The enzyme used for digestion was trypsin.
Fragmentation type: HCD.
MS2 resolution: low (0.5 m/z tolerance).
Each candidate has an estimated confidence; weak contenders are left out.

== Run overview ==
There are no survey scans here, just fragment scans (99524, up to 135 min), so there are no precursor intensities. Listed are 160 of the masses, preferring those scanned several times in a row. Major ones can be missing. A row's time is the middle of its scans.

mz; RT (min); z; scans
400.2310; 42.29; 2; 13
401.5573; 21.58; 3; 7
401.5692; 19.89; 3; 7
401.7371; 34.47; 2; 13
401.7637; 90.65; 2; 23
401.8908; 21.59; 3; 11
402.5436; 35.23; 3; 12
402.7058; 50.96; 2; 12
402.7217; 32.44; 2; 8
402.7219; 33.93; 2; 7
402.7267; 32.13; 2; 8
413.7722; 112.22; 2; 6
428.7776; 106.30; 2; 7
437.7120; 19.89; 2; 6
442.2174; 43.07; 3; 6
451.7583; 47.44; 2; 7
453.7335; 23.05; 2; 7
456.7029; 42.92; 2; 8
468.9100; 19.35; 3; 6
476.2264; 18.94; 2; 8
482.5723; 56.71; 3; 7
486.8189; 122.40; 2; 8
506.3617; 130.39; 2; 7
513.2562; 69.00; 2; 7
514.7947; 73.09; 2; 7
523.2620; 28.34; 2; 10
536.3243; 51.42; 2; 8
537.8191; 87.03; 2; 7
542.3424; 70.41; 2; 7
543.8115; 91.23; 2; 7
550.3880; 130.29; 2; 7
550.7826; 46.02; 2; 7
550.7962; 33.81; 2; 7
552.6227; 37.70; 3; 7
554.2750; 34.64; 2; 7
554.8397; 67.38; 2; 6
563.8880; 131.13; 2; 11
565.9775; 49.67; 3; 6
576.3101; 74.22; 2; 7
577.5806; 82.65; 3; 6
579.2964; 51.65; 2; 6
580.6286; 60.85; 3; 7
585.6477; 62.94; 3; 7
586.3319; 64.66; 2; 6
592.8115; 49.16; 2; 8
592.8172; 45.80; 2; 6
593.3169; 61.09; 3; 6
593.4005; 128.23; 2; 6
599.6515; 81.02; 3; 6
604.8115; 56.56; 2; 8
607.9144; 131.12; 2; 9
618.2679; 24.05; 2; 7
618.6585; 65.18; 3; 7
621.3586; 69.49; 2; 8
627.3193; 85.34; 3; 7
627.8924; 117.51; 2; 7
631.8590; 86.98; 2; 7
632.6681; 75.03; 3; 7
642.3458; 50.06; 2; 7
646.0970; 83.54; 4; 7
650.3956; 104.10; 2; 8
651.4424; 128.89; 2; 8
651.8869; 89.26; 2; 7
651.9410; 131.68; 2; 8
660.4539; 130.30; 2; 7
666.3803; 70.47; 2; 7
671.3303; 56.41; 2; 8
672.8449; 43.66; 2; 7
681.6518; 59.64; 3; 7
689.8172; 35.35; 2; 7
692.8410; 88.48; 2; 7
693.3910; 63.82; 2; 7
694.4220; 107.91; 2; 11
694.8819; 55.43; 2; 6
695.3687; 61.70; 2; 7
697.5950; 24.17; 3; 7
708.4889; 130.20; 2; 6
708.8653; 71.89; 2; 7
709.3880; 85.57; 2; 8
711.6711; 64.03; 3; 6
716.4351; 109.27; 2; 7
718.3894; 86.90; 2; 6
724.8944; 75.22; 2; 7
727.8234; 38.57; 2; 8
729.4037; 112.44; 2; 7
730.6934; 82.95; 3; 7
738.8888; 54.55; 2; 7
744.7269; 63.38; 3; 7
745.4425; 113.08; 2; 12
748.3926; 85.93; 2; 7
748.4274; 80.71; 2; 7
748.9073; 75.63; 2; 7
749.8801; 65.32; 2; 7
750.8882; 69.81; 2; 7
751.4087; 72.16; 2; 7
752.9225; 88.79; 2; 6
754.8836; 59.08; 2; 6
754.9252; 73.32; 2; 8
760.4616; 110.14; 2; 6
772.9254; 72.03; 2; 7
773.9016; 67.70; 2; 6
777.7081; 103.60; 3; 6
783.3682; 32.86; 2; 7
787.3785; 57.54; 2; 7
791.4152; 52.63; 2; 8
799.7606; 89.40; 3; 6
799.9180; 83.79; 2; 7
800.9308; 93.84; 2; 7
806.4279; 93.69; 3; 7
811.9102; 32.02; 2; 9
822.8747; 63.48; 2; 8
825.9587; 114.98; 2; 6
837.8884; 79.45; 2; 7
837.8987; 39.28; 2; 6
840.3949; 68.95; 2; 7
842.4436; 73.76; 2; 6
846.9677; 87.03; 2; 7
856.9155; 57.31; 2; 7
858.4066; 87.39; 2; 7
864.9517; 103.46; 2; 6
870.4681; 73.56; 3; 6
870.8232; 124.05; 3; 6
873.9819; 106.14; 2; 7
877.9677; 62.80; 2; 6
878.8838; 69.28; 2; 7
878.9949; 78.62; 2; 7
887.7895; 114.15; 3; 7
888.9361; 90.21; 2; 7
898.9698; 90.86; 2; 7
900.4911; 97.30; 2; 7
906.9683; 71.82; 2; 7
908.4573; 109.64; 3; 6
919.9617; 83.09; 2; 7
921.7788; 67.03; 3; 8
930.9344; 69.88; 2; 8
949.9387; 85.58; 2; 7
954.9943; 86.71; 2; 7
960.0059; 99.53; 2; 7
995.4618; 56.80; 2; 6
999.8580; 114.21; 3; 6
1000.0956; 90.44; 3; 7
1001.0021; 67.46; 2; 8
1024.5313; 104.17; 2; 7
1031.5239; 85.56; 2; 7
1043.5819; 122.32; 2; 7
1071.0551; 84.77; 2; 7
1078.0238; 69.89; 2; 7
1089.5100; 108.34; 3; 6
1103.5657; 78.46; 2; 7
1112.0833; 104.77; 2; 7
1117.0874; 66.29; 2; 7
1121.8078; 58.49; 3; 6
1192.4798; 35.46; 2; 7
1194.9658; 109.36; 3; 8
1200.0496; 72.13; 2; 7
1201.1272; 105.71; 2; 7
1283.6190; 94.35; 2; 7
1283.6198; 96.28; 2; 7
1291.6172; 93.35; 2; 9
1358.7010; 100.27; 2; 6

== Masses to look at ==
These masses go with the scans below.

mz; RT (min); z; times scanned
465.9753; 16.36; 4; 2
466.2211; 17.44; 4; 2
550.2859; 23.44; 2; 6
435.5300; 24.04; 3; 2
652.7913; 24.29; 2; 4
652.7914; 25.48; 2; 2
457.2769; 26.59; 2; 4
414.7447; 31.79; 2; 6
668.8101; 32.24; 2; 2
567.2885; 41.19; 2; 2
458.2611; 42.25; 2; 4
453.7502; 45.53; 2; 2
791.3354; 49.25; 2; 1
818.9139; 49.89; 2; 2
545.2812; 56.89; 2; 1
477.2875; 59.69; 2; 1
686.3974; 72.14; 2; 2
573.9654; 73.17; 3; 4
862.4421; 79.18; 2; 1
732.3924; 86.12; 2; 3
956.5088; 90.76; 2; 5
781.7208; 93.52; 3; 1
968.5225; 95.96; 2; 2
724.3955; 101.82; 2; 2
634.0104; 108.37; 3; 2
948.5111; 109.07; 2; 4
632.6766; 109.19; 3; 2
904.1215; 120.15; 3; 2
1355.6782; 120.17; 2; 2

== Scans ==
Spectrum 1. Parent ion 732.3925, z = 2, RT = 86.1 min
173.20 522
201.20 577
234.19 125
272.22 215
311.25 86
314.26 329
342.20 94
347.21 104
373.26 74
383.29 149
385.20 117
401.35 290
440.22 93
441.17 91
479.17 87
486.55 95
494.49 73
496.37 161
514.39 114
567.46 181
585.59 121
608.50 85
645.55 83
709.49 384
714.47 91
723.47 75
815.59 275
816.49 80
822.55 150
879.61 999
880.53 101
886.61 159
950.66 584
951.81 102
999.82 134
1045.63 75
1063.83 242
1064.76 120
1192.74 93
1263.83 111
Ranking:
1. SIAELAGITNM(ox)LSK - near certain, 99%
Fragment assignments:
173.20 522 a2
201.20 577 b2
234.19 125 y2
272.22 215 b3
311.25 86 unknown
314.26 329 unknown
342.20 94 unknown
347.21 104 y3
373.26 74 a4
383.29 149 b4-H2O
385.20 117 unknown
401.35 290 b4
440.22 93 unknown
441.17 91 unknown
479.17 87 unknown
486.55 95 unknown
494.49 73 y4
496.37 161 b5-H2O
514.39 114 b5
567.46 181 b6-H2O
585.59 121 b6
608.50 85 y5
645.55 83 unknown
709.49 384 y6
714.47 91 unknown
723.47 75 precursor-H2O 2+
815.59 275 unknown
816.49 80 unknown
822.55 150 y7
879.61 999 y8
880.53 101 y8 13C
886.61 159 unknown
950.66 584 y9
951.81 102 y9 13C
999.82 134 unknown
1045.63 75 y10-H2O
1063.83 242 y10
1064.76 120 y10 13C
1192.74 93 y11
1263.83 111 y12

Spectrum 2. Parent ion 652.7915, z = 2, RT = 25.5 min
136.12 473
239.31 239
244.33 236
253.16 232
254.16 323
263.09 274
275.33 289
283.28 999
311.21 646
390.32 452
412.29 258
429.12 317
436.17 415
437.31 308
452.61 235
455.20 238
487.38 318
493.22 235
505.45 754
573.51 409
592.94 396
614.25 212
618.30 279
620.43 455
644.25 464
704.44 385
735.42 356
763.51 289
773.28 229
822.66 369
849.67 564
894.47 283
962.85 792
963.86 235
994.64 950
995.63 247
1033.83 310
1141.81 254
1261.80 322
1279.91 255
Ranking:
1. YFTASDDDSKR - near certain, 99%
Fragment assignments:
136.12 473 unknown
239.31 239 unknown
244.33 236 unknown
253.16 232 unknown
254.16 323 unknown
263.09 274 unknown
275.33 289 unknown
283.28 999 a2
311.21 646 b2
390.32 452 y3
412.29 258 b3
429.12 317 unknown
436.17 415 unknown
437.31 308 unknown
452.61 235 unknown
455.20 238 a4
487.38 318 y4-H2O
493.22 235 unknown
505.45 754 y4
573.51 409 unknown
592.94 396 unknown
614.25 212 unknown
618.30 279 unknown
620.43 455 y5
644.25 464 precursor-H2O 2+
704.44 385 unknown
735.42 356 y6
763.51 289 unknown
773.28 229 unknown
822.66 369 y7
849.67 564 unknown
894.47 283 unknown
962.85 792 unknown
963.86 235 unknown
994.64 950 y9
995.63 247 y9 13C
1033.83 310 unknown
1141.81 254 y10
1261.80 322 unknown
1279.91 255 unknown

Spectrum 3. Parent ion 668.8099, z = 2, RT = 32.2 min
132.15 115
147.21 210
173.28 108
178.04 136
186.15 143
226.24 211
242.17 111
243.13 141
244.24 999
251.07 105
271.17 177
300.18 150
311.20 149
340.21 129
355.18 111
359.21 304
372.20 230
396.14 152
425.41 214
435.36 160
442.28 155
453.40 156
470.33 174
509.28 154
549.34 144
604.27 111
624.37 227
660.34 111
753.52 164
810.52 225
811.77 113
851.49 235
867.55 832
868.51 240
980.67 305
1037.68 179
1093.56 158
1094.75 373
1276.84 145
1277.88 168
Ranking:
1. GGQGGLGGGSSYDPK - near certain, 99%
Fragment assignments:
132.15 115 unknown
147.21 210 y1
173.28 108 unknown
178.04 136 unknown
186.15 143 unknown
226.24 211 b3-NH3 or y2-H2O
242.17 111 unknown
243.13 141 b3
244.24 999 y2
251.07 105 unknown
271.17 177 unknown
300.18 150 b4
311.20 149 unknown
340.21 129 b5-NH3
355.18 111 unknown
359.21 304 y3
372.20 230 unknown
396.14 152 unknown
425.41 214 y9-H2O 2+
435.36 160 unknown
442.28 155 a6
453.40 156 b6-NH3
470.33 174 b6
509.28 154 b7-H2O
549.34 144 unknown
604.27 111 unknown
624.37 227 b9-NH3
660.34 111 unknown
753.52 164 y7
810.52 225 y8
811.77 113 unknown
851.49 235 unknown
867.55 832 y9
868.51 240 y9 13C
980.67 305 y10
1037.68 179 y11
1093.56 158 b13
1094.75 373 y12
1276.84 145 unknown
1277.88 168 unknown

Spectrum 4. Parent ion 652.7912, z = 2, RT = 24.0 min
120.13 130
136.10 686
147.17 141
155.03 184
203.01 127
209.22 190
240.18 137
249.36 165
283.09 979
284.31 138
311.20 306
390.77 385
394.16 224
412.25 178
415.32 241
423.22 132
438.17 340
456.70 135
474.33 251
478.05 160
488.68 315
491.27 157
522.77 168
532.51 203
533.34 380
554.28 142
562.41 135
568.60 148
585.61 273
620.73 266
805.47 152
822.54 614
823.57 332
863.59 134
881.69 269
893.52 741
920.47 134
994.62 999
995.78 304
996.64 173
Same precursor as scan 2. Shared peaks include that scan's b2, b3, y7 and y9.
Ranking:
1. YFTASDDDSKR - very likely, 90%
Fragment assignments:
120.13 130 Imm-F
136.10 686 unknown
147.17 141 unknown
155.03 184 unknown
203.01 127 unknown
209.22 190 unknown
240.18 137 unknown
249.36 165 unknown
283.09 979 a2
284.31 138 unknown
311.20 306 b2
390.77 385 unknown
394.16 224 b3-H2O
412.25 178 b3
415.32 241 unknown
423.22 132 unknown
438.17 340 unknown
456.70 135 unknown
474.33 251 unknown
478.05 160 unknown
488.68 315 unknown
491.27 157 unknown
522.77 168 unknown
532.51 203 unknown
533.34 380 unknown
554.28 142 unknown
562.41 135 unknown
568.60 148 unknown
585.61 273 unknown
620.73 266 unknown
805.47 152 y7-NH3
822.54 614 y7
823.57 332 y7 13C
863.59 134 unknown
881.69 269 unknown
893.52 741 y8
920.47 134 unknown
994.62 999 y9
995.78 304 y9 13C
996.64 173 unknown

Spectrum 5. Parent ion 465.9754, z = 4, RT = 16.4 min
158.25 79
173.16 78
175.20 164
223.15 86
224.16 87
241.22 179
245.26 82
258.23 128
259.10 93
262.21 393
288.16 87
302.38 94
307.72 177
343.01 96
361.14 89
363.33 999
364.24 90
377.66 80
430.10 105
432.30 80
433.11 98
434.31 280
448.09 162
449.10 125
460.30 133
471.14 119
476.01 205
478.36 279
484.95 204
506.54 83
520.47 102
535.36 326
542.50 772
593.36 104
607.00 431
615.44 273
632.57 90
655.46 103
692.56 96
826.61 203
Ranking:
1. TRPLRENTDENGDTSR - near certain, 99%
Fragment assignments:
158.25 79 y1-NH3
173.16 78 y3-H2O 2+
175.20 164 y1
223.15 86 unknown
224.16 87 unknown
241.22 179 b2-NH3
245.26 82 unknown
258.23 128 b2
259.10 93 unknown
262.21 393 y2
288.16 87 unknown
302.38 94 unknown
307.72 177 unknown
343.01 96 unknown
361.14 89 unknown
363.33 999 y3
364.24 90 y3 13C
377.66 80 unknown
430.10 105 unknown
432.30 80 unknown
433.11 98 unknown
434.31 280 b7 2+
448.09 162 unknown
449.10 125 unknown
460.30 133 y4-H2O
471.14 119 unknown
476.01 205 b8-H2O 2+
478.36 279 y4
484.95 204 b8 2+
506.54 83 unknown
520.47 102 unknown
535.36 326 y5
542.50 772 b9 2+
593.36 104 unknown
607.00 431 b10 2+
615.44 273 unknown
632.57 90 unknown
655.46 103 unknown
692.56 96 b12 2+
826.61 203 unknown

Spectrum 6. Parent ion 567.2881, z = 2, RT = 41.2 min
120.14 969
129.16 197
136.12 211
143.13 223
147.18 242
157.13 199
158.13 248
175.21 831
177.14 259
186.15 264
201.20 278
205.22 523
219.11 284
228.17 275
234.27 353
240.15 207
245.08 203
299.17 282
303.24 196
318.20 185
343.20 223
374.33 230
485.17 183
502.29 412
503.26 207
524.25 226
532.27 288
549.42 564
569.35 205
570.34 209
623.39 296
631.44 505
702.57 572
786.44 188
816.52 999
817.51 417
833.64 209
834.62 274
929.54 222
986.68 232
Ranking:
1. FGLNAEQAQR - near certain, 99%
Fragment assignments:
120.14 969 unknown
129.16 197 unknown
136.12 211 unknown
143.13 223 unknown
147.18 242 unknown
157.13 199 y1-H2O
158.13 248 y1-NH3
175.21 831 y1
177.14 259 a2
186.15 264 unknown
201.20 278 unknown
205.22 523 b2
219.11 284 unknown
228.17 275 unknown
234.27 353 unknown
240.15 207 unknown
245.08 203 unknown
299.17 282 unknown
303.24 196 y2
318.20 185 b3
343.20 223 unknown
374.33 230 y3
485.17 183 unknown
502.29 412 y4
503.26 207 unknown
524.25 226 unknown
532.27 288 unknown
549.42 564 unknown
569.35 205 unknown
570.34 209 unknown
623.39 296 unknown
631.44 505 y5
702.57 572 y6
786.44 188 unknown
816.52 999 y7
817.51 417 y7 13C
833.64 209 unknown
834.62 274 unknown
929.54 222 y8
986.68 232 y9

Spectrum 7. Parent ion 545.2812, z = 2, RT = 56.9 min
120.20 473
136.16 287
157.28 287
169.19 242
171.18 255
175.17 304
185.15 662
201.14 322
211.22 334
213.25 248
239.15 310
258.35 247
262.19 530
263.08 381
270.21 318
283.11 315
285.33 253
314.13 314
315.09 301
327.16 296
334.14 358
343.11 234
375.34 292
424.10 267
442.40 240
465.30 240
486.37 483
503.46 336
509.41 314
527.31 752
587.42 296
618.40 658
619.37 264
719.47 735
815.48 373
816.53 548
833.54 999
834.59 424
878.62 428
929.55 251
Ranking:
1. (ac)-TLNTDQLSR - near certain, 99%
Fragment assignments:
120.20 473 unknown
136.16 287 unknown
157.28 287 y1-H2O
169.19 242 unknown
171.18 255 unknown
175.17 304 y1
185.15 662 unknown
201.14 322 unknown
211.22 334 unknown
213.25 248 unknown
239.15 310 b2-H2O
258.35 247 unknown
262.19 530 y2
263.08 381 unknown
270.21 318 unknown
283.11 315 unknown
285.33 253 unknown
314.13 314 unknown
315.09 301 unknown
327.16 296 unknown
334.14 358 unknown
343.11 234 unknown
375.34 292 y3
424.10 267 unknown
442.40 240 unknown
465.30 240 unknown
486.37 483 unknown
503.46 336 y4
509.41 314 unknown
527.31 752 unknown
587.42 296 b5
618.40 658 y5
619.37 264 y5 13C
719.47 735 y6
815.48 373 unknown
816.53 548 unknown
833.54 999 y7
834.59 424 y7 13C
878.62 428 unknown
929.55 251 y8-NH3

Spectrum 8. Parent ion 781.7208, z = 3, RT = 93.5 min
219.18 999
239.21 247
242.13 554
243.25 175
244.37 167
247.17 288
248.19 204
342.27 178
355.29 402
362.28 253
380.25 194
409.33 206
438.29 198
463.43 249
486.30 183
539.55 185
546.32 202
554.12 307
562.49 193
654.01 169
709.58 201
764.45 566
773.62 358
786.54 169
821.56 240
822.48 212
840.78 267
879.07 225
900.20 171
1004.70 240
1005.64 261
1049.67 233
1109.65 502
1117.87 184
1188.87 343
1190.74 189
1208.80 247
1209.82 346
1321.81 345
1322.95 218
Ranking:
1. FVEETGTDYLAIAIGTSHGAYK - very likely, 90%
Fragment assignments:
219.18 999 a2
239.21 247 unknown
242.13 554 unknown
243.25 175 unknown
244.37 167 unknown
247.17 288 b2
248.19 204 unknown
342.27 178 unknown
355.29 402 unknown
362.28 253 unknown
380.25 194 unknown
409.33 206 unknown
438.29 198 y4
463.43 249 unknown
486.30 183 unknown
539.55 185 unknown
546.32 202 unknown
554.12 307 unknown
562.49 193 unknown
654.01 169 unknown
709.58 201 unknown
764.45 566 b7
773.62 358 unknown
786.54 169 unknown
821.56 240 unknown
822.48 212 unknown
840.78 267 unknown
879.07 225 unknown
900.20 171 unknown
1004.70 240 y10
1005.64 261 unknown
1049.67 233 unknown
1109.65 502 unknown
1117.87 184 y11
1188.87 343 y12
1190.74 189 unknown
1208.80 247 unknown
1209.82 346 unknown
1321.81 345 b12-H2O
1322.95 218 b12-H2O 13C

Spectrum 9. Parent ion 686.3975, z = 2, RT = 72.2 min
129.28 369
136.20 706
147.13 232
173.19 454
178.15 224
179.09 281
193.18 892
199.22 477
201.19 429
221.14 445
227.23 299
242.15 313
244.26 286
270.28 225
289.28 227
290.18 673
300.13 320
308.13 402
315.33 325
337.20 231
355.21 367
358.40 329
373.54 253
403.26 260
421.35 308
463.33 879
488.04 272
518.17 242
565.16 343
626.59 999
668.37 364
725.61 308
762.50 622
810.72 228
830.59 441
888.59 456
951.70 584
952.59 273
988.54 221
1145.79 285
Ranking:
1. LIQEYVPTIAPK - near certain, 99%
Fragment assignments:
129.28 369 y1-H2O
136.20 706 Imm-Y
147.13 232 y1
173.19 454 unknown
178.15 224 unknown
179.09 281 unknown
193.18 892 unknown
199.22 477 a2
201.19 429 unknown
221.14 445 unknown
227.23 299 b2
242.15 313 unknown
244.26 286 y2
270.28 225 unknown
289.28 227 unknown
290.18 673 unknown
300.13 320 unknown
308.13 402 unknown
315.33 325 y3
337.20 231 b3-H2O
355.21 367 b3
358.40 329 unknown
373.54 253 unknown
403.26 260 unknown
421.35 308 unknown
463.33 879 unknown
488.04 272 unknown
518.17 242 unknown
565.16 343 unknown
626.59 999 y6
668.37 364 unknown
725.61 308 y7
762.50 622 unknown
810.72 228 unknown
830.59 441 unknown
888.59 456 y8
951.70 584 unknown
952.59 273 unknown
988.54 221 unknown
1145.79 285 y10

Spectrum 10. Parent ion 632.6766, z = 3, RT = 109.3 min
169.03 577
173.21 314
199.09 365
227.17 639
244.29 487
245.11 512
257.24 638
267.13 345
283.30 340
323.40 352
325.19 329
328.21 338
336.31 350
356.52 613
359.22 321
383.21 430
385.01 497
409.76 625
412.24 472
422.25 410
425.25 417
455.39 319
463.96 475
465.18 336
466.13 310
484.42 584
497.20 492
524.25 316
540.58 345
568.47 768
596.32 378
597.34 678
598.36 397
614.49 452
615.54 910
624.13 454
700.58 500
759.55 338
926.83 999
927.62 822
Ranking:
1. AANVPVADTMPEIIDLVK - very likely, 90%
Fragment assignments:
169.03 577 unknown
173.21 314 unknown
199.09 365 unknown
227.17 639 unknown
244.29 487 unknown
245.11 512 unknown
257.24 638 b3
267.13 345 unknown
283.30 340 unknown
323.40 352 unknown
325.19 329 unknown
328.21 338 unknown
336.31 350 unknown
356.52 613 b4
359.22 321 y3
383.21 430 unknown
385.01 497 unknown
409.76 625 unknown
412.24 472 unknown
422.25 410 unknown
425.25 417 unknown
455.39 319 unknown
463.96 475 unknown
465.18 336 unknown
466.13 310 unknown
484.42 584 unknown
497.20 492 unknown
524.25 316 unknown
540.58 345 unknown
568.47 768 unknown
596.32 378 unknown
597.34 678 unknown
598.36 397 unknown
614.49 452 unknown
615.54 910 unknown
624.13 454 unknown
700.58 500 y6
759.55 338 unknown
926.83 999 y8
927.62 822 unknown

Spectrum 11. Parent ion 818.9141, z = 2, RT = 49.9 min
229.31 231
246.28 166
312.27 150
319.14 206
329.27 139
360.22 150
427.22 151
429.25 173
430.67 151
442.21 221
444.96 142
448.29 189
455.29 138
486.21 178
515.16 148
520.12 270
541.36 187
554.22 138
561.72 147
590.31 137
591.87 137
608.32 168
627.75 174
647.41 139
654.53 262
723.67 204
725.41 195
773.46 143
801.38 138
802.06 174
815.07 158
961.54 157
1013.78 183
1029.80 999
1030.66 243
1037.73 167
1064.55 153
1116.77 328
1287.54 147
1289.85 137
Ranking:
1. MNSTSSPTIAVTAATGK - very likely, 90%
Fragment assignments:
229.31 231 b2-NH3
246.28 166 b2
312.27 150 unknown
319.14 206 unknown
329.27 139 unknown
360.22 150 unknown
427.22 151 unknown
429.25 173 unknown
430.67 151 unknown
442.21 221 unknown
444.96 142 unknown
448.29 189 unknown
455.29 138 unknown
486.21 178 unknown
515.16 148 unknown
520.12 270 unknown
541.36 187 unknown
554.22 138 unknown
561.72 147 unknown
590.31 137 b6-H2O
591.87 137 unknown
608.32 168 b6
627.75 174 unknown
647.41 139 y7
654.53 262 unknown
723.67 204 unknown
725.41 195 unknown
773.46 143 unknown
801.38 138 unknown
802.06 174 unknown
815.07 158 unknown
961.54 157 unknown
1013.78 183 unknown
1029.80 999 y11
1030.66 243 y11 13C
1037.73 167 unknown
1064.55 153 unknown
1116.77 328 y12
1287.54 147 unknown
1289.85 137 unknown

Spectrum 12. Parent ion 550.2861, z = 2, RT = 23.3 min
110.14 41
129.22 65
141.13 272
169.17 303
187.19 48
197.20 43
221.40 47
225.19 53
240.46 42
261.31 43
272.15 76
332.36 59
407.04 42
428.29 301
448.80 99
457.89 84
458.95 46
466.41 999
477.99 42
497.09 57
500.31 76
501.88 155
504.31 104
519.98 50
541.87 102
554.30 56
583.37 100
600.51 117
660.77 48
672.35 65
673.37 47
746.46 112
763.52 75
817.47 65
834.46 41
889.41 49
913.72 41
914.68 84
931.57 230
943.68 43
Ranking:
1. PAPAYGDRPR - near certain, 99%
Fragment assignments:
110.14 41 unknown
129.22 65 unknown
141.13 272 a2
169.17 303 b2
187.19 48 unknown
197.20 43 unknown
221.40 47 unknown
225.19 53 unknown
240.46 42 unknown
261.31 43 unknown
272.15 76 y2
332.36 59 unknown
407.04 42 unknown
428.29 301 y3
448.80 99 unknown
457.89 84 unknown
458.95 46 unknown
466.41 999 y8 2+
477.99 42 unknown
497.09 57 unknown
500.31 76 b5
501.88 155 y9 2+
504.31 104 unknown
519.98 50 unknown
541.87 102 unknown
554.30 56 unknown
583.37 100 y5-NH3
600.51 117 y5
660.77 48 unknown
672.35 65 b7
673.37 47 unknown
746.46 112 y6-NH3
763.52 75 y6
817.47 65 y7-NH3
834.46 41 y7
889.41 49 unknown
913.72 41 unknown
914.68 84 unknown
931.57 230 y8
943.68 43 unknown

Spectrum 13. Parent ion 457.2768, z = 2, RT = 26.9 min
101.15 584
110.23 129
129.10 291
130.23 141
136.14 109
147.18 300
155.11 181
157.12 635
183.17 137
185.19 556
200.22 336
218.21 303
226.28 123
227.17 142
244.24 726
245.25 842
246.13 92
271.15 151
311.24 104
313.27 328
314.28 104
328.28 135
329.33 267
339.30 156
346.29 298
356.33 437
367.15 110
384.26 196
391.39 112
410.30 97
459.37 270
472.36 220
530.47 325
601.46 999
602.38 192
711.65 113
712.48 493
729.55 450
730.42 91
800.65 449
Ranking:
1. LAQAALQAK - near certain, 99%
Fragment assignments:
101.15 584 unknown
110.23 129 unknown
129.10 291 y1-H2O
130.23 141 unknown
136.14 109 unknown
147.18 300 y1
155.11 181 unknown
157.12 635 a2
183.17 137 unknown
185.19 556 b2
200.22 336 y2-H2O
218.21 303 y2
226.28 123 unknown
227.17 142 unknown
244.24 726 unknown
245.25 842 unknown
246.13 92 unknown
271.15 151 unknown
311.24 104 unknown
313.27 328 b3
314.28 104 unknown
328.28 135 y3-H2O
329.33 267 y3-NH3
339.30 156 unknown
346.29 298 y3
356.33 437 unknown
367.15 110 unknown
384.26 196 b4
391.39 112 unknown
410.30 97 unknown
459.37 270 y4
472.36 220 unknown
530.47 325 y5
601.46 999 y6
602.38 192 y6 13C
711.65 113 unknown
712.48 493 unknown
729.55 450 y7
730.42 91 y7 13C
800.65 449 y8

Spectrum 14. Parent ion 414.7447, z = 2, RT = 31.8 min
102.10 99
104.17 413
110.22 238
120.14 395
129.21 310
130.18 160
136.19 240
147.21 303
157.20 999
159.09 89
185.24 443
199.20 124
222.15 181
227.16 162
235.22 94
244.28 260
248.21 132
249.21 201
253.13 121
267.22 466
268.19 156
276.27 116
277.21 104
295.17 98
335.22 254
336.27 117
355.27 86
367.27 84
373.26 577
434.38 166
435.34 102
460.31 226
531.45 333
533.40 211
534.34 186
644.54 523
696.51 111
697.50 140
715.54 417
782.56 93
Ranking:
1. IAIASPEK - near certain, 99%
Fragment assignments:
102.10 99 unknown
104.17 413 unknown
110.22 238 unknown
120.14 395 unknown
129.21 310 y1-H2O
130.18 160 unknown
136.19 240 unknown
147.21 303 y1
157.20 999 a2
159.09 89 unknown
185.24 443 b2
199.20 124 unknown
222.15 181 unknown
227.16 162 unknown
235.22 94 unknown
244.28 260 unknown
248.21 132 unknown
249.21 201 unknown
253.13 121 unknown
267.22 466 unknown
268.19 156 unknown
276.27 116 y2
277.21 104 unknown
295.17 98 unknown
335.22 254 unknown
336.27 117 unknown
355.27 86 y3-H2O
367.27 84 unknown
373.26 577 y3
434.38 166 unknown
435.34 102 unknown
460.31 226 y4
531.45 333 y5
533.40 211 unknown
534.34 186 unknown
644.54 523 y6
696.51 111 unknown
697.50 140 y7-H2O
715.54 417 y7
782.56 93 unknown

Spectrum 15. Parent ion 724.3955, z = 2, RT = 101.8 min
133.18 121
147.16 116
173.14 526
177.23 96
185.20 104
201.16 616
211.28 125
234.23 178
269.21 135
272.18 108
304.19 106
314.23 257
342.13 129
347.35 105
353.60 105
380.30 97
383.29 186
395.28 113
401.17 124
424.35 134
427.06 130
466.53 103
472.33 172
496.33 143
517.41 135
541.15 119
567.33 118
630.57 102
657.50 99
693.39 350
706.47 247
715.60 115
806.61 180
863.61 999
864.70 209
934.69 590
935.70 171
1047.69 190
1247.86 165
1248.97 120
Against scan 1, this peptide measures about 15.99 Da lighter. Shared peaks include that scan's b2, b3, b4, y2 and y3. Shifted by that mass: that scan's y6 to 693.39, y7 to 806.61, y8 to 863.61, y9 to 934.69, y10 to 1047.69.
Ranking:
1. SIAELAGITNMLSK - near certain, 99%
Fragment assignments:
133.18 121 unknown
147.16 116 y1
173.14 526 a2
177.23 96 unknown
185.20 104 unknown
201.16 616 b2
211.28 125 unknown
234.23 178 y2
269.21 135 unknown
272.18 108 b3
304.19 106 unknown
314.23 257 unknown
342.13 129 unknown
347.35 105 y3
353.60 105 unknown
380.30 97 unknown
383.29 186 b4-H2O
395.28 113 unknown
401.17 124 b4
424.35 134 unknown
427.06 130 unknown
466.53 103 unknown
472.33 172 unknown
496.33 143 b5-H2O
517.41 135 unknown
541.15 119 unknown
567.33 118 b6-H2O
630.57 102 unknown
657.50 99 unknown
693.39 350 y6
706.47 247 unknown
715.60 115 precursor-H2O 2+
806.61 180 y7
863.61 999 y8
864.70 209 y8 13C
934.69 590 y9
935.70 171 y9 13C
1047.69 190 y10
1247.86 165 y12
1248.97 120 y12 13C

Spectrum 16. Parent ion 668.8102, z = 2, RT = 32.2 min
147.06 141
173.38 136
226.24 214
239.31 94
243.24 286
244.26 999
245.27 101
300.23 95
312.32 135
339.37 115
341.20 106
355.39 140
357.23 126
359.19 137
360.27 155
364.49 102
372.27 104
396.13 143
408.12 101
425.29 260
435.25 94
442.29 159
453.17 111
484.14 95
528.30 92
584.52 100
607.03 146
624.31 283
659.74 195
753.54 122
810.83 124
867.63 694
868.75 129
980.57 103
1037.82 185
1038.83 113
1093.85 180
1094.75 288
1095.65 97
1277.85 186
Same precursor as scan 3 and at about the same time. Shared peaks include that scan's y1, y2, y3, y7, y9, y10, y11 and y12.
Ranking:
1. GGQGGLGGGSSYDPK - near certain, 99%
Fragment assignments:
147.06 141 y1
173.38 136 unknown
226.24 214 b3-NH3 or y2-H2O
239.31 94 unknown
243.24 286 b3
244.26 999 y2
245.27 101 unknown
300.23 95 b4
312.32 135 unknown
339.37 115 b5-H2O
341.20 106 unknown
355.39 140 unknown
357.23 126 b5
359.19 137 y3
360.27 155 unknown
364.49 102 unknown
372.27 104 unknown
396.13 143 unknown
408.12 101 unknown
425.29 260 unknown
435.25 94 unknown
442.29 159 a6
453.17 111 unknown
484.14 95 unknown
528.30 92 unknown
584.52 100 b8
607.03 146 unknown
624.31 283 b9-NH3
659.74 195 unknown
753.54 122 y7
810.83 124 unknown
867.63 694 y9
868.75 129 y9 13C
980.57 103 y10
1037.82 185 y11
1038.83 113 y11 13C
1093.85 180 b13
1094.75 288 y12
1095.65 97 y12 13C
1277.85 186 unknown

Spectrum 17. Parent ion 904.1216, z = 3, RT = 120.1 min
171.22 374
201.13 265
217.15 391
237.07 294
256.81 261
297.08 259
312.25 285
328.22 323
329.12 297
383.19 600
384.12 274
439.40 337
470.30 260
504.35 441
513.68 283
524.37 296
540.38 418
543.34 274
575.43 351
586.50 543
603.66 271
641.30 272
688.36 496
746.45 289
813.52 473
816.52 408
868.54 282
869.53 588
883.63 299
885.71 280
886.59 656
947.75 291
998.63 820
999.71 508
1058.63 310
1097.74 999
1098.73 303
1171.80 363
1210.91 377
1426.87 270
Ranking:
1. M(ox)VQEALGAQGGLIDTLVDLETTYEK - near certain, 99%
Fragment assignments:
171.22 374 unknown
201.13 265 unknown
217.15 391 unknown
237.07 294 unknown
256.81 261 unknown
297.08 259 unknown
312.25 285 unknown
328.22 323 unknown
329.12 297 unknown
383.19 600 unknown
384.12 274 unknown
439.40 337 y3
470.30 260 unknown
504.35 441 b4
513.68 283 unknown
524.37 296 unknown
540.38 418 y4
543.34 274 unknown
575.43 351 b5
586.50 543 b12 2+
603.66 271 unknown
641.30 272 y5
688.36 496 b6
746.45 289 unknown
813.52 473 unknown
816.52 408 b8
868.54 282 unknown
869.53 588 unknown
883.63 299 y7
885.71 280 unknown
886.59 656 unknown
947.75 291 unknown
998.63 820 y8
999.71 508 y8 13C
1058.63 310 b11
1097.74 999 y9
1098.73 303 y9 13C
1171.80 363 b12
1210.91 377 y10
1426.87 270 y12

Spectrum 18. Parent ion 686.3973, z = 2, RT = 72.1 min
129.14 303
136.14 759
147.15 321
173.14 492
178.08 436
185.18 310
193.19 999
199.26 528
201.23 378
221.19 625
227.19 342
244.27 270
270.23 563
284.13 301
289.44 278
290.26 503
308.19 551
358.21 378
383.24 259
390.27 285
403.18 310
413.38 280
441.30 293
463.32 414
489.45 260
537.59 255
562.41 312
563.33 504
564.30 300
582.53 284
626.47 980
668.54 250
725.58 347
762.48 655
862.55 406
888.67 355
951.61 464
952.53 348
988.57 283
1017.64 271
Same precursor as scan 9 and at about the same time. Shared peaks include scan 9's b2, y1, y2, y6, y7 and y8.
Ranking:
1. LIQEYVPTIAPK - near certain, 99%
Fragment assignments:
129.14 303 y1-H2O
136.14 759 Imm-Y
147.15 321 y1
173.14 492 unknown
178.08 436 unknown
185.18 310 unknown
193.19 999 unknown
199.26 528 a2
201.23 378 unknown
221.19 625 unknown
227.19 342 b2
244.27 270 y2
270.23 563 unknown
284.13 301 unknown
289.44 278 unknown
290.26 503 unknown
308.19 551 unknown
358.21 378 unknown
383.24 259 unknown
390.27 285 unknown
403.18 310 unknown
413.38 280 unknown
441.30 293 unknown
463.32 414 unknown
489.45 260 unknown
537.59 255 unknown
562.41 312 unknown
563.33 504 unknown
564.30 300 unknown
582.53 284 unknown
626.47 980 y6
668.54 250 unknown
725.58 347 y7
762.48 655 unknown
862.55 406 unknown
888.67 355 y8
951.61 464 unknown
952.53 348 unknown
988.57 283 unknown
1017.64 271 y9

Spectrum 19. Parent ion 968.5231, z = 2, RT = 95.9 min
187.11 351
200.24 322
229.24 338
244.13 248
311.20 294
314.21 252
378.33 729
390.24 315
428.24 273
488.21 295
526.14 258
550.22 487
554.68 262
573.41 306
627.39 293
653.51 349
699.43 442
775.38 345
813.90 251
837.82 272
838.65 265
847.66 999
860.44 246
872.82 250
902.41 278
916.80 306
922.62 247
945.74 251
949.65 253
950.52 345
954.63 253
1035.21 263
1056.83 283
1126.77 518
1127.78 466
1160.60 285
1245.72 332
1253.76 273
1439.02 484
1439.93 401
Ranking:
1. LEPGTPSQPIGLDTLLER - very likely, 90%
Fragment assignments:
187.11 351 unknown
200.24 322 unknown
229.24 338 unknown
244.13 248 unknown
311.20 294 unknown
314.21 252 unknown
378.33 729 unknown
390.24 315 unknown
428.24 273 unknown
488.21 295 unknown
526.14 258 unknown
550.22 487 unknown
554.68 262 unknown
573.41 306 unknown
627.39 293 unknown
653.51 349 unknown
699.43 442 unknown
775.38 345 unknown
813.90 251 unknown
837.82 272 unknown
838.65 265 unknown
847.66 999 y16 2+
860.44 246 unknown
872.82 250 unknown
902.41 278 unknown
916.80 306 y8
922.62 247 unknown
945.74 251 unknown
949.65 253 unknown
950.52 345 unknown
954.63 253 unknown
1035.21 263 unknown
1056.83 283 unknown
1126.77 518 y10
1127.78 466 y10 13C
1160.60 285 unknown
1245.72 332 unknown
1253.76 273 unknown
1439.02 484 y13
1439.93 401 y13 13C

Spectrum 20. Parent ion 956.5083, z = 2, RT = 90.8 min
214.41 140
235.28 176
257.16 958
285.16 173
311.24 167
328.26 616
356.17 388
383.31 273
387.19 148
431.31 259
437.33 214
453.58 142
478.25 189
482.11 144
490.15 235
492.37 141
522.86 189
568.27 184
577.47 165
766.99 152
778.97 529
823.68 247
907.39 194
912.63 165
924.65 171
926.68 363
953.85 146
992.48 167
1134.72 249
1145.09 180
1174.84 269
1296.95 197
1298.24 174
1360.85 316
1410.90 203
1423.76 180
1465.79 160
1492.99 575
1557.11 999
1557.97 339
Against scan 10, this peptide measures about 15.99 Da heavier. Recurring here: that scan's b3, b4 and y8.
Ranking:
1. AANVPVADTM(ox)PEIIDLVK - very likely, 90%
Fragment assignments:
214.41 140 unknown
235.28 176 unknown
257.16 958 b3
285.16 173 unknown
311.24 167 unknown
328.26 616 a4
356.17 388 b4
383.31 273 unknown
387.19 148 unknown
431.31 259 unknown
437.33 214 unknown
453.58 142 b5
478.25 189 unknown
482.11 144 unknown
490.15 235 unknown
492.37 141 unknown
522.86 189 unknown
568.27 184 unknown
577.47 165 unknown
766.99 152 unknown
778.97 529 y14 2+
823.68 247 unknown
907.39 194 unknown
912.63 165 unknown
924.65 171 unknown
926.68 363 y8
953.85 146 unknown
992.48 167 unknown
1134.72 249 unknown
1145.09 180 unknown
1174.84 269 y10
1296.95 197 unknown
1298.24 174 unknown
1360.85 316 y12
1410.90 203 a14
1423.76 180 unknown
1465.79 160 unknown
1492.99 575 unknown
1557.11 999 y14
1557.97 339 y14 13C

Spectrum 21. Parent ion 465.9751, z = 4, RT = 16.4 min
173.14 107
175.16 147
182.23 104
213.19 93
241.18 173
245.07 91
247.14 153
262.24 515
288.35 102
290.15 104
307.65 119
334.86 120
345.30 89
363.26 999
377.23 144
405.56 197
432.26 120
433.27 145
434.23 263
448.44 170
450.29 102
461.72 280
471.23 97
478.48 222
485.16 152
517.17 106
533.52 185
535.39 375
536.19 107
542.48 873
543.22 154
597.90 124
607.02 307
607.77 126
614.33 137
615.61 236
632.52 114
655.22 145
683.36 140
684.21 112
The same precursor as scan 5 and at about the same time. The peaks in common include scan 5's b9 2+, b10 2+, y1, y2, y3 and y5.
Ranking:
1. TRPLRENTDENGDTSR - near certain, 99%
Fragment assignments:
173.14 107 unknown
175.16 147 y1
182.23 104 y3 2+
213.19 93 unknown
241.18 173 b2-NH3
245.07 91 unknown
247.14 153 unknown
262.24 515 y2
288.35 102 unknown
290.15 104 unknown
307.65 119 unknown
334.86 120 unknown
345.30 89 y3-H2O
363.26 999 y3
377.23 144 unknown
405.56 197 unknown
432.26 120 unknown
433.27 145 unknown
434.23 263 unknown
448.44 170 unknown
450.29 102 unknown
461.72 280 unknown
471.23 97 unknown
478.48 222 unknown
485.16 152 unknown
517.17 106 unknown
533.52 185 b9-H2O 2+
535.39 375 y5
536.19 107 unknown
542.48 873 b9 2+
543.22 154 unknown
597.90 124 unknown
607.02 307 b10 2+
607.77 126 unknown
614.33 137 unknown
615.61 236 unknown
632.52 114 unknown
655.22 145 unknown
683.36 140 unknown
684.21 112 unknown

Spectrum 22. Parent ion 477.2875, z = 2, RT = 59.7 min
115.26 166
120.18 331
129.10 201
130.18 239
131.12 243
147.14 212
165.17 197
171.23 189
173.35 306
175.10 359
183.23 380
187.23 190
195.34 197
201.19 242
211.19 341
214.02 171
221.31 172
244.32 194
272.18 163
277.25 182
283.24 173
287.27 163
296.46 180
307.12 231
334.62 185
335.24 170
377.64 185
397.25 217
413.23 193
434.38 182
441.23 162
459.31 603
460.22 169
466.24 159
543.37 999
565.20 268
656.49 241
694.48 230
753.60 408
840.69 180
Ranking:
1. ISPLPDALK - very likely, 90%
Fragment assignments:
115.26 166 unknown
120.18 331 unknown
129.10 201 y1-H2O
130.18 239 y1-NH3
131.12 243 unknown
147.14 212 y1
165.17 197 unknown
171.23 189 unknown
173.35 306 a2
175.10 359 unknown
183.23 380 b2-H2O
187.23 190 unknown
195.34 197 unknown
201.19 242 b2
211.19 341 unknown
214.02 171 unknown
221.31 172 unknown
244.32 194 unknown
272.18 163 y5 2+
277.25 182 unknown
283.24 173 unknown
287.27 163 unknown
296.46 180 unknown
307.12 231 unknown
334.62 185 unknown
335.24 170 unknown
377.64 185 unknown
397.25 217 unknown
413.23 193 unknown
434.38 182 unknown
441.23 162 unknown
459.31 603 unknown
460.22 169 unknown
466.24 159 unknown
543.37 999 y5
565.20 268 unknown
656.49 241 y6
694.48 230 b7
753.60 408 y7
840.69 180 y8

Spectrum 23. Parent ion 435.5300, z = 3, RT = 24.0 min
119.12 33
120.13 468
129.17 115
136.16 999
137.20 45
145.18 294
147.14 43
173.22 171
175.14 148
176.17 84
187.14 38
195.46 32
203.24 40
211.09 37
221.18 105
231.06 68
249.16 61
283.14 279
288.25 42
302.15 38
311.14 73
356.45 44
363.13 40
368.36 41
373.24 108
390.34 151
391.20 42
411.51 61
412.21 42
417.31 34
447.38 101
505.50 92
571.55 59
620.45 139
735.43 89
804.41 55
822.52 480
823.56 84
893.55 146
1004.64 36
The same neutral mass as scan 2, in a different charge state. Recurring here: scan 2's b3, y3, y4, y5, y6 and y7.
Ranking:
1. YFTASDDDSKR - near certain, 99%
Fragment assignments:
119.12 33 unknown
120.13 468 Imm-F
129.17 115 unknown
136.16 999 Imm-Y
137.20 45 unknown
145.18 294 unknown
147.14 43 unknown
173.22 171 unknown
175.14 148 y1
176.17 84 unknown
187.14 38 unknown
195.46 32 unknown
203.24 40 unknown
211.09 37 unknown
221.18 105 unknown
231.06 68 unknown
249.16 61 unknown
283.14 279 unknown
288.25 42 unknown
302.15 38 unknown
311.14 73 unknown
356.45 44 unknown
363.13 40 unknown
368.36 41 y6 2+
373.24 108 y3-NH3
390.34 151 y3
391.20 42 y3 13C
411.51 61 unknown
412.21 42 b3
417.31 34 unknown
447.38 101 y8 2+
505.50 92 y4
571.55 59 y10 2+
620.45 139 y5
735.43 89 y6
804.41 55 y7-H2O
822.52 480 y7
823.56 84 y7 13C
893.55 146 y8
1004.64 36 unknown

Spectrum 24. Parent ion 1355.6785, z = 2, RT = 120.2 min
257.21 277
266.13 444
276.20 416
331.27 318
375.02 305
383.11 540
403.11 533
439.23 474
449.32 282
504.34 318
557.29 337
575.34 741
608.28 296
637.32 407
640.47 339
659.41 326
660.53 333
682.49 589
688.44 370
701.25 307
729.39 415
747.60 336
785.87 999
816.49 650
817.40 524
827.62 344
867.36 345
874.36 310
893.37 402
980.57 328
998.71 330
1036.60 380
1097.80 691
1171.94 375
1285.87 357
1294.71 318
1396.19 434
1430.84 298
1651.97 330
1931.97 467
Same neutral mass as scan 17, at another charge and at about the same time. Recurring here: that scan's b4, b5, b6, b8, y3, y8 and y9.
Ranking:
1. M(ox)VQEALGAQGGLIDTLVDLETTYEK - very likely, 90%
Fragment assignments:
257.21 277 unknown
266.13 444 unknown
276.20 416 y2
331.27 318 unknown
375.02 305 unknown
383.11 540 unknown
403.11 533 unknown
439.23 474 y3
449.32 282 unknown
504.34 318 b4
557.29 337 b5-H2O
575.34 741 b5
608.28 296 unknown
637.32 407 unknown
640.47 339 unknown
659.41 326 unknown
660.53 333 unknown
682.49 589 unknown
688.44 370 b6
701.25 307 unknown
729.39 415 unknown
747.60 336 unknown
785.87 999 unknown
816.49 650 b8
817.40 524 unknown
827.62 344 unknown
867.36 345 unknown
874.36 310 unknown
893.37 402 unknown
980.57 328 y8-H2O
998.71 330 y8
1036.60 380 unknown
1097.80 691 y9
1171.94 375 unknown
1285.87 357 unknown
1294.71 318 y11-NH3
1396.19 434 unknown
1430.84 298 unknown
1651.97 330 unknown
1931.97 467 unknown

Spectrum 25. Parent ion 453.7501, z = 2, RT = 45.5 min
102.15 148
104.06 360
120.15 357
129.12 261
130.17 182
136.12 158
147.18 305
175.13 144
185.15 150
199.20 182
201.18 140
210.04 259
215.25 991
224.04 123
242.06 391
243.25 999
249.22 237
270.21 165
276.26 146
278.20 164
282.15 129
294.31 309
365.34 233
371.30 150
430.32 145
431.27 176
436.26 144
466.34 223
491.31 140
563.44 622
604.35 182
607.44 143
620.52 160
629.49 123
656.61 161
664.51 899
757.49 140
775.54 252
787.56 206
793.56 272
Ranking:
1. LETPTAFK - near certain, 99%
Fragment assignments:
102.15 148 unknown
104.06 360 unknown
120.15 357 Imm-F
129.12 261 y1-H2O
130.17 182 unknown
136.12 158 unknown
147.18 305 y1
175.13 144 unknown
185.15 150 unknown
199.20 182 unknown
201.18 140 unknown
210.04 259 unknown
215.25 991 a2
224.04 123 unknown
242.06 391 unknown
243.25 999 b2
249.22 237 unknown
270.21 165 unknown
276.26 146 y2-H2O
278.20 164 unknown
282.15 129 unknown
294.31 309 y2
365.34 233 y3
371.30 150 unknown
430.32 145 unknown
431.27 176 unknown
436.26 144 unknown
466.34 223 y4
491.31 140 unknown
563.44 622 y5
604.35 182 unknown
607.44 143 unknown
620.52 160 unknown
629.49 123 unknown
656.61 161 unknown
664.51 899 y6
757.49 140 unknown
775.54 252 y7-H2O
787.56 206 unknown
793.56 272 y7

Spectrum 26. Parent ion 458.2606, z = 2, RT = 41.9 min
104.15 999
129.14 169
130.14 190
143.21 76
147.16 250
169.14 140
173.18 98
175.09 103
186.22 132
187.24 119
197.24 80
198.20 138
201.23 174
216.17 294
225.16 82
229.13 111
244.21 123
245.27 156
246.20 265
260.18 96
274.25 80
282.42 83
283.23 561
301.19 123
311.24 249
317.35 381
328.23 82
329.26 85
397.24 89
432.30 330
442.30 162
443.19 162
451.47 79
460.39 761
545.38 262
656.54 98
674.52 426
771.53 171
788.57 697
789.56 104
Ranking: no reliable match

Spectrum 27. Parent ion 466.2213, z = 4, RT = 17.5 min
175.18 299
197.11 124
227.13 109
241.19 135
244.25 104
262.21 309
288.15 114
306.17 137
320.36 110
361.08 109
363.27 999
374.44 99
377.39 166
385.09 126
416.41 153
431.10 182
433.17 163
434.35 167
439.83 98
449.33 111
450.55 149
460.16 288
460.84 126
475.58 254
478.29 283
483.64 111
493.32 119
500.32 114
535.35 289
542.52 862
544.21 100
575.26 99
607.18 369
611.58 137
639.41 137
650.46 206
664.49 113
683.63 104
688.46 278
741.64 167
Against scan 5, the neutral mass is about 0.98 Da heavier. The peaks in common include scan 5's b7 2+, b9 2+, b10 2+, y1, y2, y3, y4 and y5.
Ranking:
1. TRPLRENTDEN(deam)GDTSR - likely, 75%
2. TRPLREN(deam)TDENGDTSR - long shot, 10%
Fragment assignments for the leading candidate:
175.18 299 y1
197.11 124 unknown
227.13 109 unknown
241.19 135 b2-NH3
244.25 104 y2-H2O
262.21 309 y2
288.15 114 unknown
306.17 137 unknown
320.36 110 unknown
361.08 109 unknown
363.27 999 y3
374.44 99 unknown
377.39 166 b6 2+
385.09 126 unknown
416.41 153 unknown
431.10 182 unknown
433.17 163 unknown
434.35 167 b7 2+
439.83 98 unknown
449.33 111 unknown
450.55 149 unknown
460.16 288 unknown
460.84 126 unknown
475.58 254 unknown
478.29 283 y4
483.64 111 unknown
493.32 119 unknown
500.32 114 unknown
535.35 289 y5
542.52 862 b9 2+
544.21 100 unknown
575.26 99 unknown
607.18 369 b10 2+
611.58 137 unknown
639.41 137 unknown
650.46 206 y6
664.49 113 b11 2+
683.63 104 unknown
688.46 278 unknown
741.64 167 unknown

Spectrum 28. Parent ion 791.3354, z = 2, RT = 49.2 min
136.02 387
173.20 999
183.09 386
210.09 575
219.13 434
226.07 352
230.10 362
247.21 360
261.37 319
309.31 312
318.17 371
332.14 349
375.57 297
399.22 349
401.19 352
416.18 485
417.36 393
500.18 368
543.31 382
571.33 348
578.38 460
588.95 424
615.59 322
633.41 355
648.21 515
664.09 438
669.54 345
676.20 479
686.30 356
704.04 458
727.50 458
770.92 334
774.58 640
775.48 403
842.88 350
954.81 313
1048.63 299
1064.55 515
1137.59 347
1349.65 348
Ranking: unassigned

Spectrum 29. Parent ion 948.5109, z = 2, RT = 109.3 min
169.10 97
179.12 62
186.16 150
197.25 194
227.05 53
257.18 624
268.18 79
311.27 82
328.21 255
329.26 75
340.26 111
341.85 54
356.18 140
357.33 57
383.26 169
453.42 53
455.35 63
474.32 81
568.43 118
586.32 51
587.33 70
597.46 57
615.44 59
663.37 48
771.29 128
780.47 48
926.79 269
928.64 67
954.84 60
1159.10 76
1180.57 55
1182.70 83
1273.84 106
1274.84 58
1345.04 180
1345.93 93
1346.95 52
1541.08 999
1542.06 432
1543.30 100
Same neutral mass as scan 10, in a different charge state and at about the same time. Shared peaks include scan 10's b3, b4 and y8.
Ranking:
1. AANVPVADTMPEIIDLVK - near certain, 98%
Fragment assignments:
169.10 97 unknown
179.12 62 unknown
186.16 150 unknown
197.25 194 unknown
227.05 53 unknown
257.18 624 b3
268.18 79 unknown
311.27 82 unknown
328.21 255 a4
329.26 75 unknown
340.26 111 unknown
341.85 54 unknown
356.18 140 b4
357.33 57 unknown
383.26 169 unknown
453.42 53 b5
455.35 63 unknown
474.32 81 y4
568.43 118 unknown
586.32 51 unknown
587.33 70 y5
597.46 57 unknown
615.44 59 unknown
663.37 48 unknown
771.29 128 y14 2+
780.47 48 unknown
926.79 269 y8
928.64 67 unknown
954.84 60 unknown
1159.10 76 unknown
1180.57 55 unknown
1182.70 83 unknown
1273.84 106 y11
1274.84 58 y11 13C
1345.04 180 y12
1345.93 93 y12 13C
1346.95 52 unknown
1541.08 999 y14
1542.06 432 y14 13C
1543.30 100 unknown

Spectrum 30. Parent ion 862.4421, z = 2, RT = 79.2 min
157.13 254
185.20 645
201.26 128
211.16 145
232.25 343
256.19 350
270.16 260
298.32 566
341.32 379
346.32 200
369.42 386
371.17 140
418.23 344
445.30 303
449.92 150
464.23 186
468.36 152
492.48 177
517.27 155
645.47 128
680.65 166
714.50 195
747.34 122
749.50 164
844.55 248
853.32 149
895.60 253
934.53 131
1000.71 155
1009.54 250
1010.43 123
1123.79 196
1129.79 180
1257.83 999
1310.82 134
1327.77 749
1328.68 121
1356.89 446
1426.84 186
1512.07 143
Ranking:
1. LALVGFNNSQYVADGR - near certain, 99%
Fragment assignments:
157.13 254 a2 or y1-H2O
185.20 645 b2
201.26 128 unknown
211.16 145 unknown
232.25 343 y2
256.19 350 unknown
270.16 260 unknown
298.32 566 b3
341.32 379 unknown
346.32 200 unknown
369.42 386 a4
371.17 140 unknown
418.23 344 y4
445.30 303 unknown
449.92 150 unknown
464.23 186 unknown
468.36 152 unknown
492.48 177 unknown
517.27 155 y5
645.47 128 unknown
680.65 166 y6
714.50 195 unknown
747.34 122 unknown
749.50 164 unknown
844.55 248 unknown
853.32 149 precursor-H2O 2+
895.60 253 y8
934.53 131 unknown
1000.71 155 unknown
1009.54 250 y9
1010.43 123 y9 13C
1123.79 196 y10
1129.79 180 unknown
1257.83 999 unknown
1310.82 134 unknown
1327.77 749 y12
1328.68 121 y12 13C
1356.89 446 unknown
1426.84 186 y13
1512.07 143 unknown

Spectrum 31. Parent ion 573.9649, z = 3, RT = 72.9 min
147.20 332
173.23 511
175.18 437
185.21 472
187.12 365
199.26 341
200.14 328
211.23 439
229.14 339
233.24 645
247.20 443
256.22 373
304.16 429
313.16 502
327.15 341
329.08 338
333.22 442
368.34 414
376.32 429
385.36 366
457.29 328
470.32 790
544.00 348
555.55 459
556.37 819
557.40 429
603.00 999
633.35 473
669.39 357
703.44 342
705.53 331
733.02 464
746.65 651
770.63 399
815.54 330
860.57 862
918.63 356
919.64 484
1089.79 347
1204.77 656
Ranking:
1. VGVFIDTQNLYHSAR - near certain, 99%
Fragment assignments:
147.20 332 unknown
173.23 511 unknown
175.18 437 y1
185.21 472 unknown
187.12 365 unknown
199.26 341 unknown
200.14 328 unknown
211.23 439 unknown
229.14 339 unknown
233.24 645 unknown
247.20 443 unknown
256.22 373 b3
304.16 429 unknown
313.16 502 unknown
327.15 341 unknown
329.08 338 unknown
333.22 442 y3
368.34 414 unknown
376.32 429 unknown
385.36 366 unknown
457.29 328 unknown
470.32 790 y4
544.00 348 unknown
555.55 459 unknown
556.37 819 unknown
557.40 429 unknown
603.00 999 y10 2+
633.35 473 y5
669.39 357 unknown
703.44 342 unknown
705.53 331 unknown
733.02 464 y12 2+
746.65 651 unknown
770.63 399 unknown
815.54 330 unknown
860.57 862 y7 or b8
918.63 356 unknown
919.64 484 unknown
1089.79 347 unknown
1204.77 656 y10

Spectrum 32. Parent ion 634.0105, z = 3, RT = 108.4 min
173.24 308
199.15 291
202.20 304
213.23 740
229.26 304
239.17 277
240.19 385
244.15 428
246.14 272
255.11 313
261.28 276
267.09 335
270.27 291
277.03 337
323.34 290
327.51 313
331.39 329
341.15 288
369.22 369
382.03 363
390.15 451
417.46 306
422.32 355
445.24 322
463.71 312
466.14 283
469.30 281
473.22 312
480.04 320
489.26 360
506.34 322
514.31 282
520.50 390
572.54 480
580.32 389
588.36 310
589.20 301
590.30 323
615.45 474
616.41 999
Ranking:
1. VLAGVWSQEAASIAQEIK - toss-up, 60%
Fragment assignments:
173.24 308 unknown
199.15 291 unknown
202.20 304 unknown
213.23 740 b2
229.26 304 unknown
239.17 277 unknown
240.19 385 unknown
244.15 428 unknown
246.14 272 unknown
255.11 313 unknown
261.28 276 unknown
267.09 335 unknown
270.27 291 unknown
277.03 337 unknown
323.34 290 b4-H2O
327.51 313 unknown
331.39 329 unknown
341.15 288 b4
369.22 369 unknown
382.03 363 unknown
390.15 451 unknown
417.46 306 unknown
422.32 355 unknown
445.24 322 unknown
463.71 312 unknown
466.14 283 y9 2+
469.30 281 unknown
473.22 312 unknown
480.04 320 unknown
489.26 360 unknown
506.34 322 unknown
514.31 282 unknown
520.50 390 unknown
572.54 480 unknown
580.32 389 unknown
588.36 310 y5
589.20 301 unknown
590.30 323 unknown
615.45 474 unknown
616.41 999 unknown

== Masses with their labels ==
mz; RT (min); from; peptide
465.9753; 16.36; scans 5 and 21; TRPLRENTDENGDTSR
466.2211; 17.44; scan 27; TRPLRENTDEN(deam)GDTSR (site uncertain)
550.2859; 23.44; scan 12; PAPAYGDRPR
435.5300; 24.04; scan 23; YFTASDDDSKR
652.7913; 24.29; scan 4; YFTASDDDSKR
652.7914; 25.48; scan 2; YFTASDDDSKR
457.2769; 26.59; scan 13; LAQAALQAK
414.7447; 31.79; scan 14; IAIASPEK
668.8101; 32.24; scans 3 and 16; GGQGGLGGGSSYDPK
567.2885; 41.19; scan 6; FGLNAEQAQR
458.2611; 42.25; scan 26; unknown
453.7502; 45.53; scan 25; LETPTAFK
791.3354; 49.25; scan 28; unknown
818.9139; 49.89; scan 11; MNSTSSPTIAVTAATGK
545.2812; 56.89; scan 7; (ac)-TLNTDQLSR
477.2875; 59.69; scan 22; ISPLPDALK
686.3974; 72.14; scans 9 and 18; LIQEYVPTIAPK
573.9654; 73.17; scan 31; VGVFIDTQNLYHSAR
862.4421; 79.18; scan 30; LALVGFNNSQYVADGR
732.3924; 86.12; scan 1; SIAELAGITNM(ox)LSK
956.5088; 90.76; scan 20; AANVPVADTM(ox)PEIIDLVK
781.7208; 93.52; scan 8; FVEETGTDYLAIAIGTSHGAYK
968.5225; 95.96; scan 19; LEPGTPSQPIGLDTLLER
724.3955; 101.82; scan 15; SIAELAGITNMLSK
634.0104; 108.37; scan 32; VLAGVWSQEAASIAQEIK (uncertain)
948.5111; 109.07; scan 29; AANVPVADTMPEIIDLVK
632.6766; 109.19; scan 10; AANVPVADTMPEIIDLVK
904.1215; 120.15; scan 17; M(ox)VQEALGAQGGLIDTLVDLETTYEK
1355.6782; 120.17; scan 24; M(ox)VQEALGAQGGLIDTLVDLETTYEK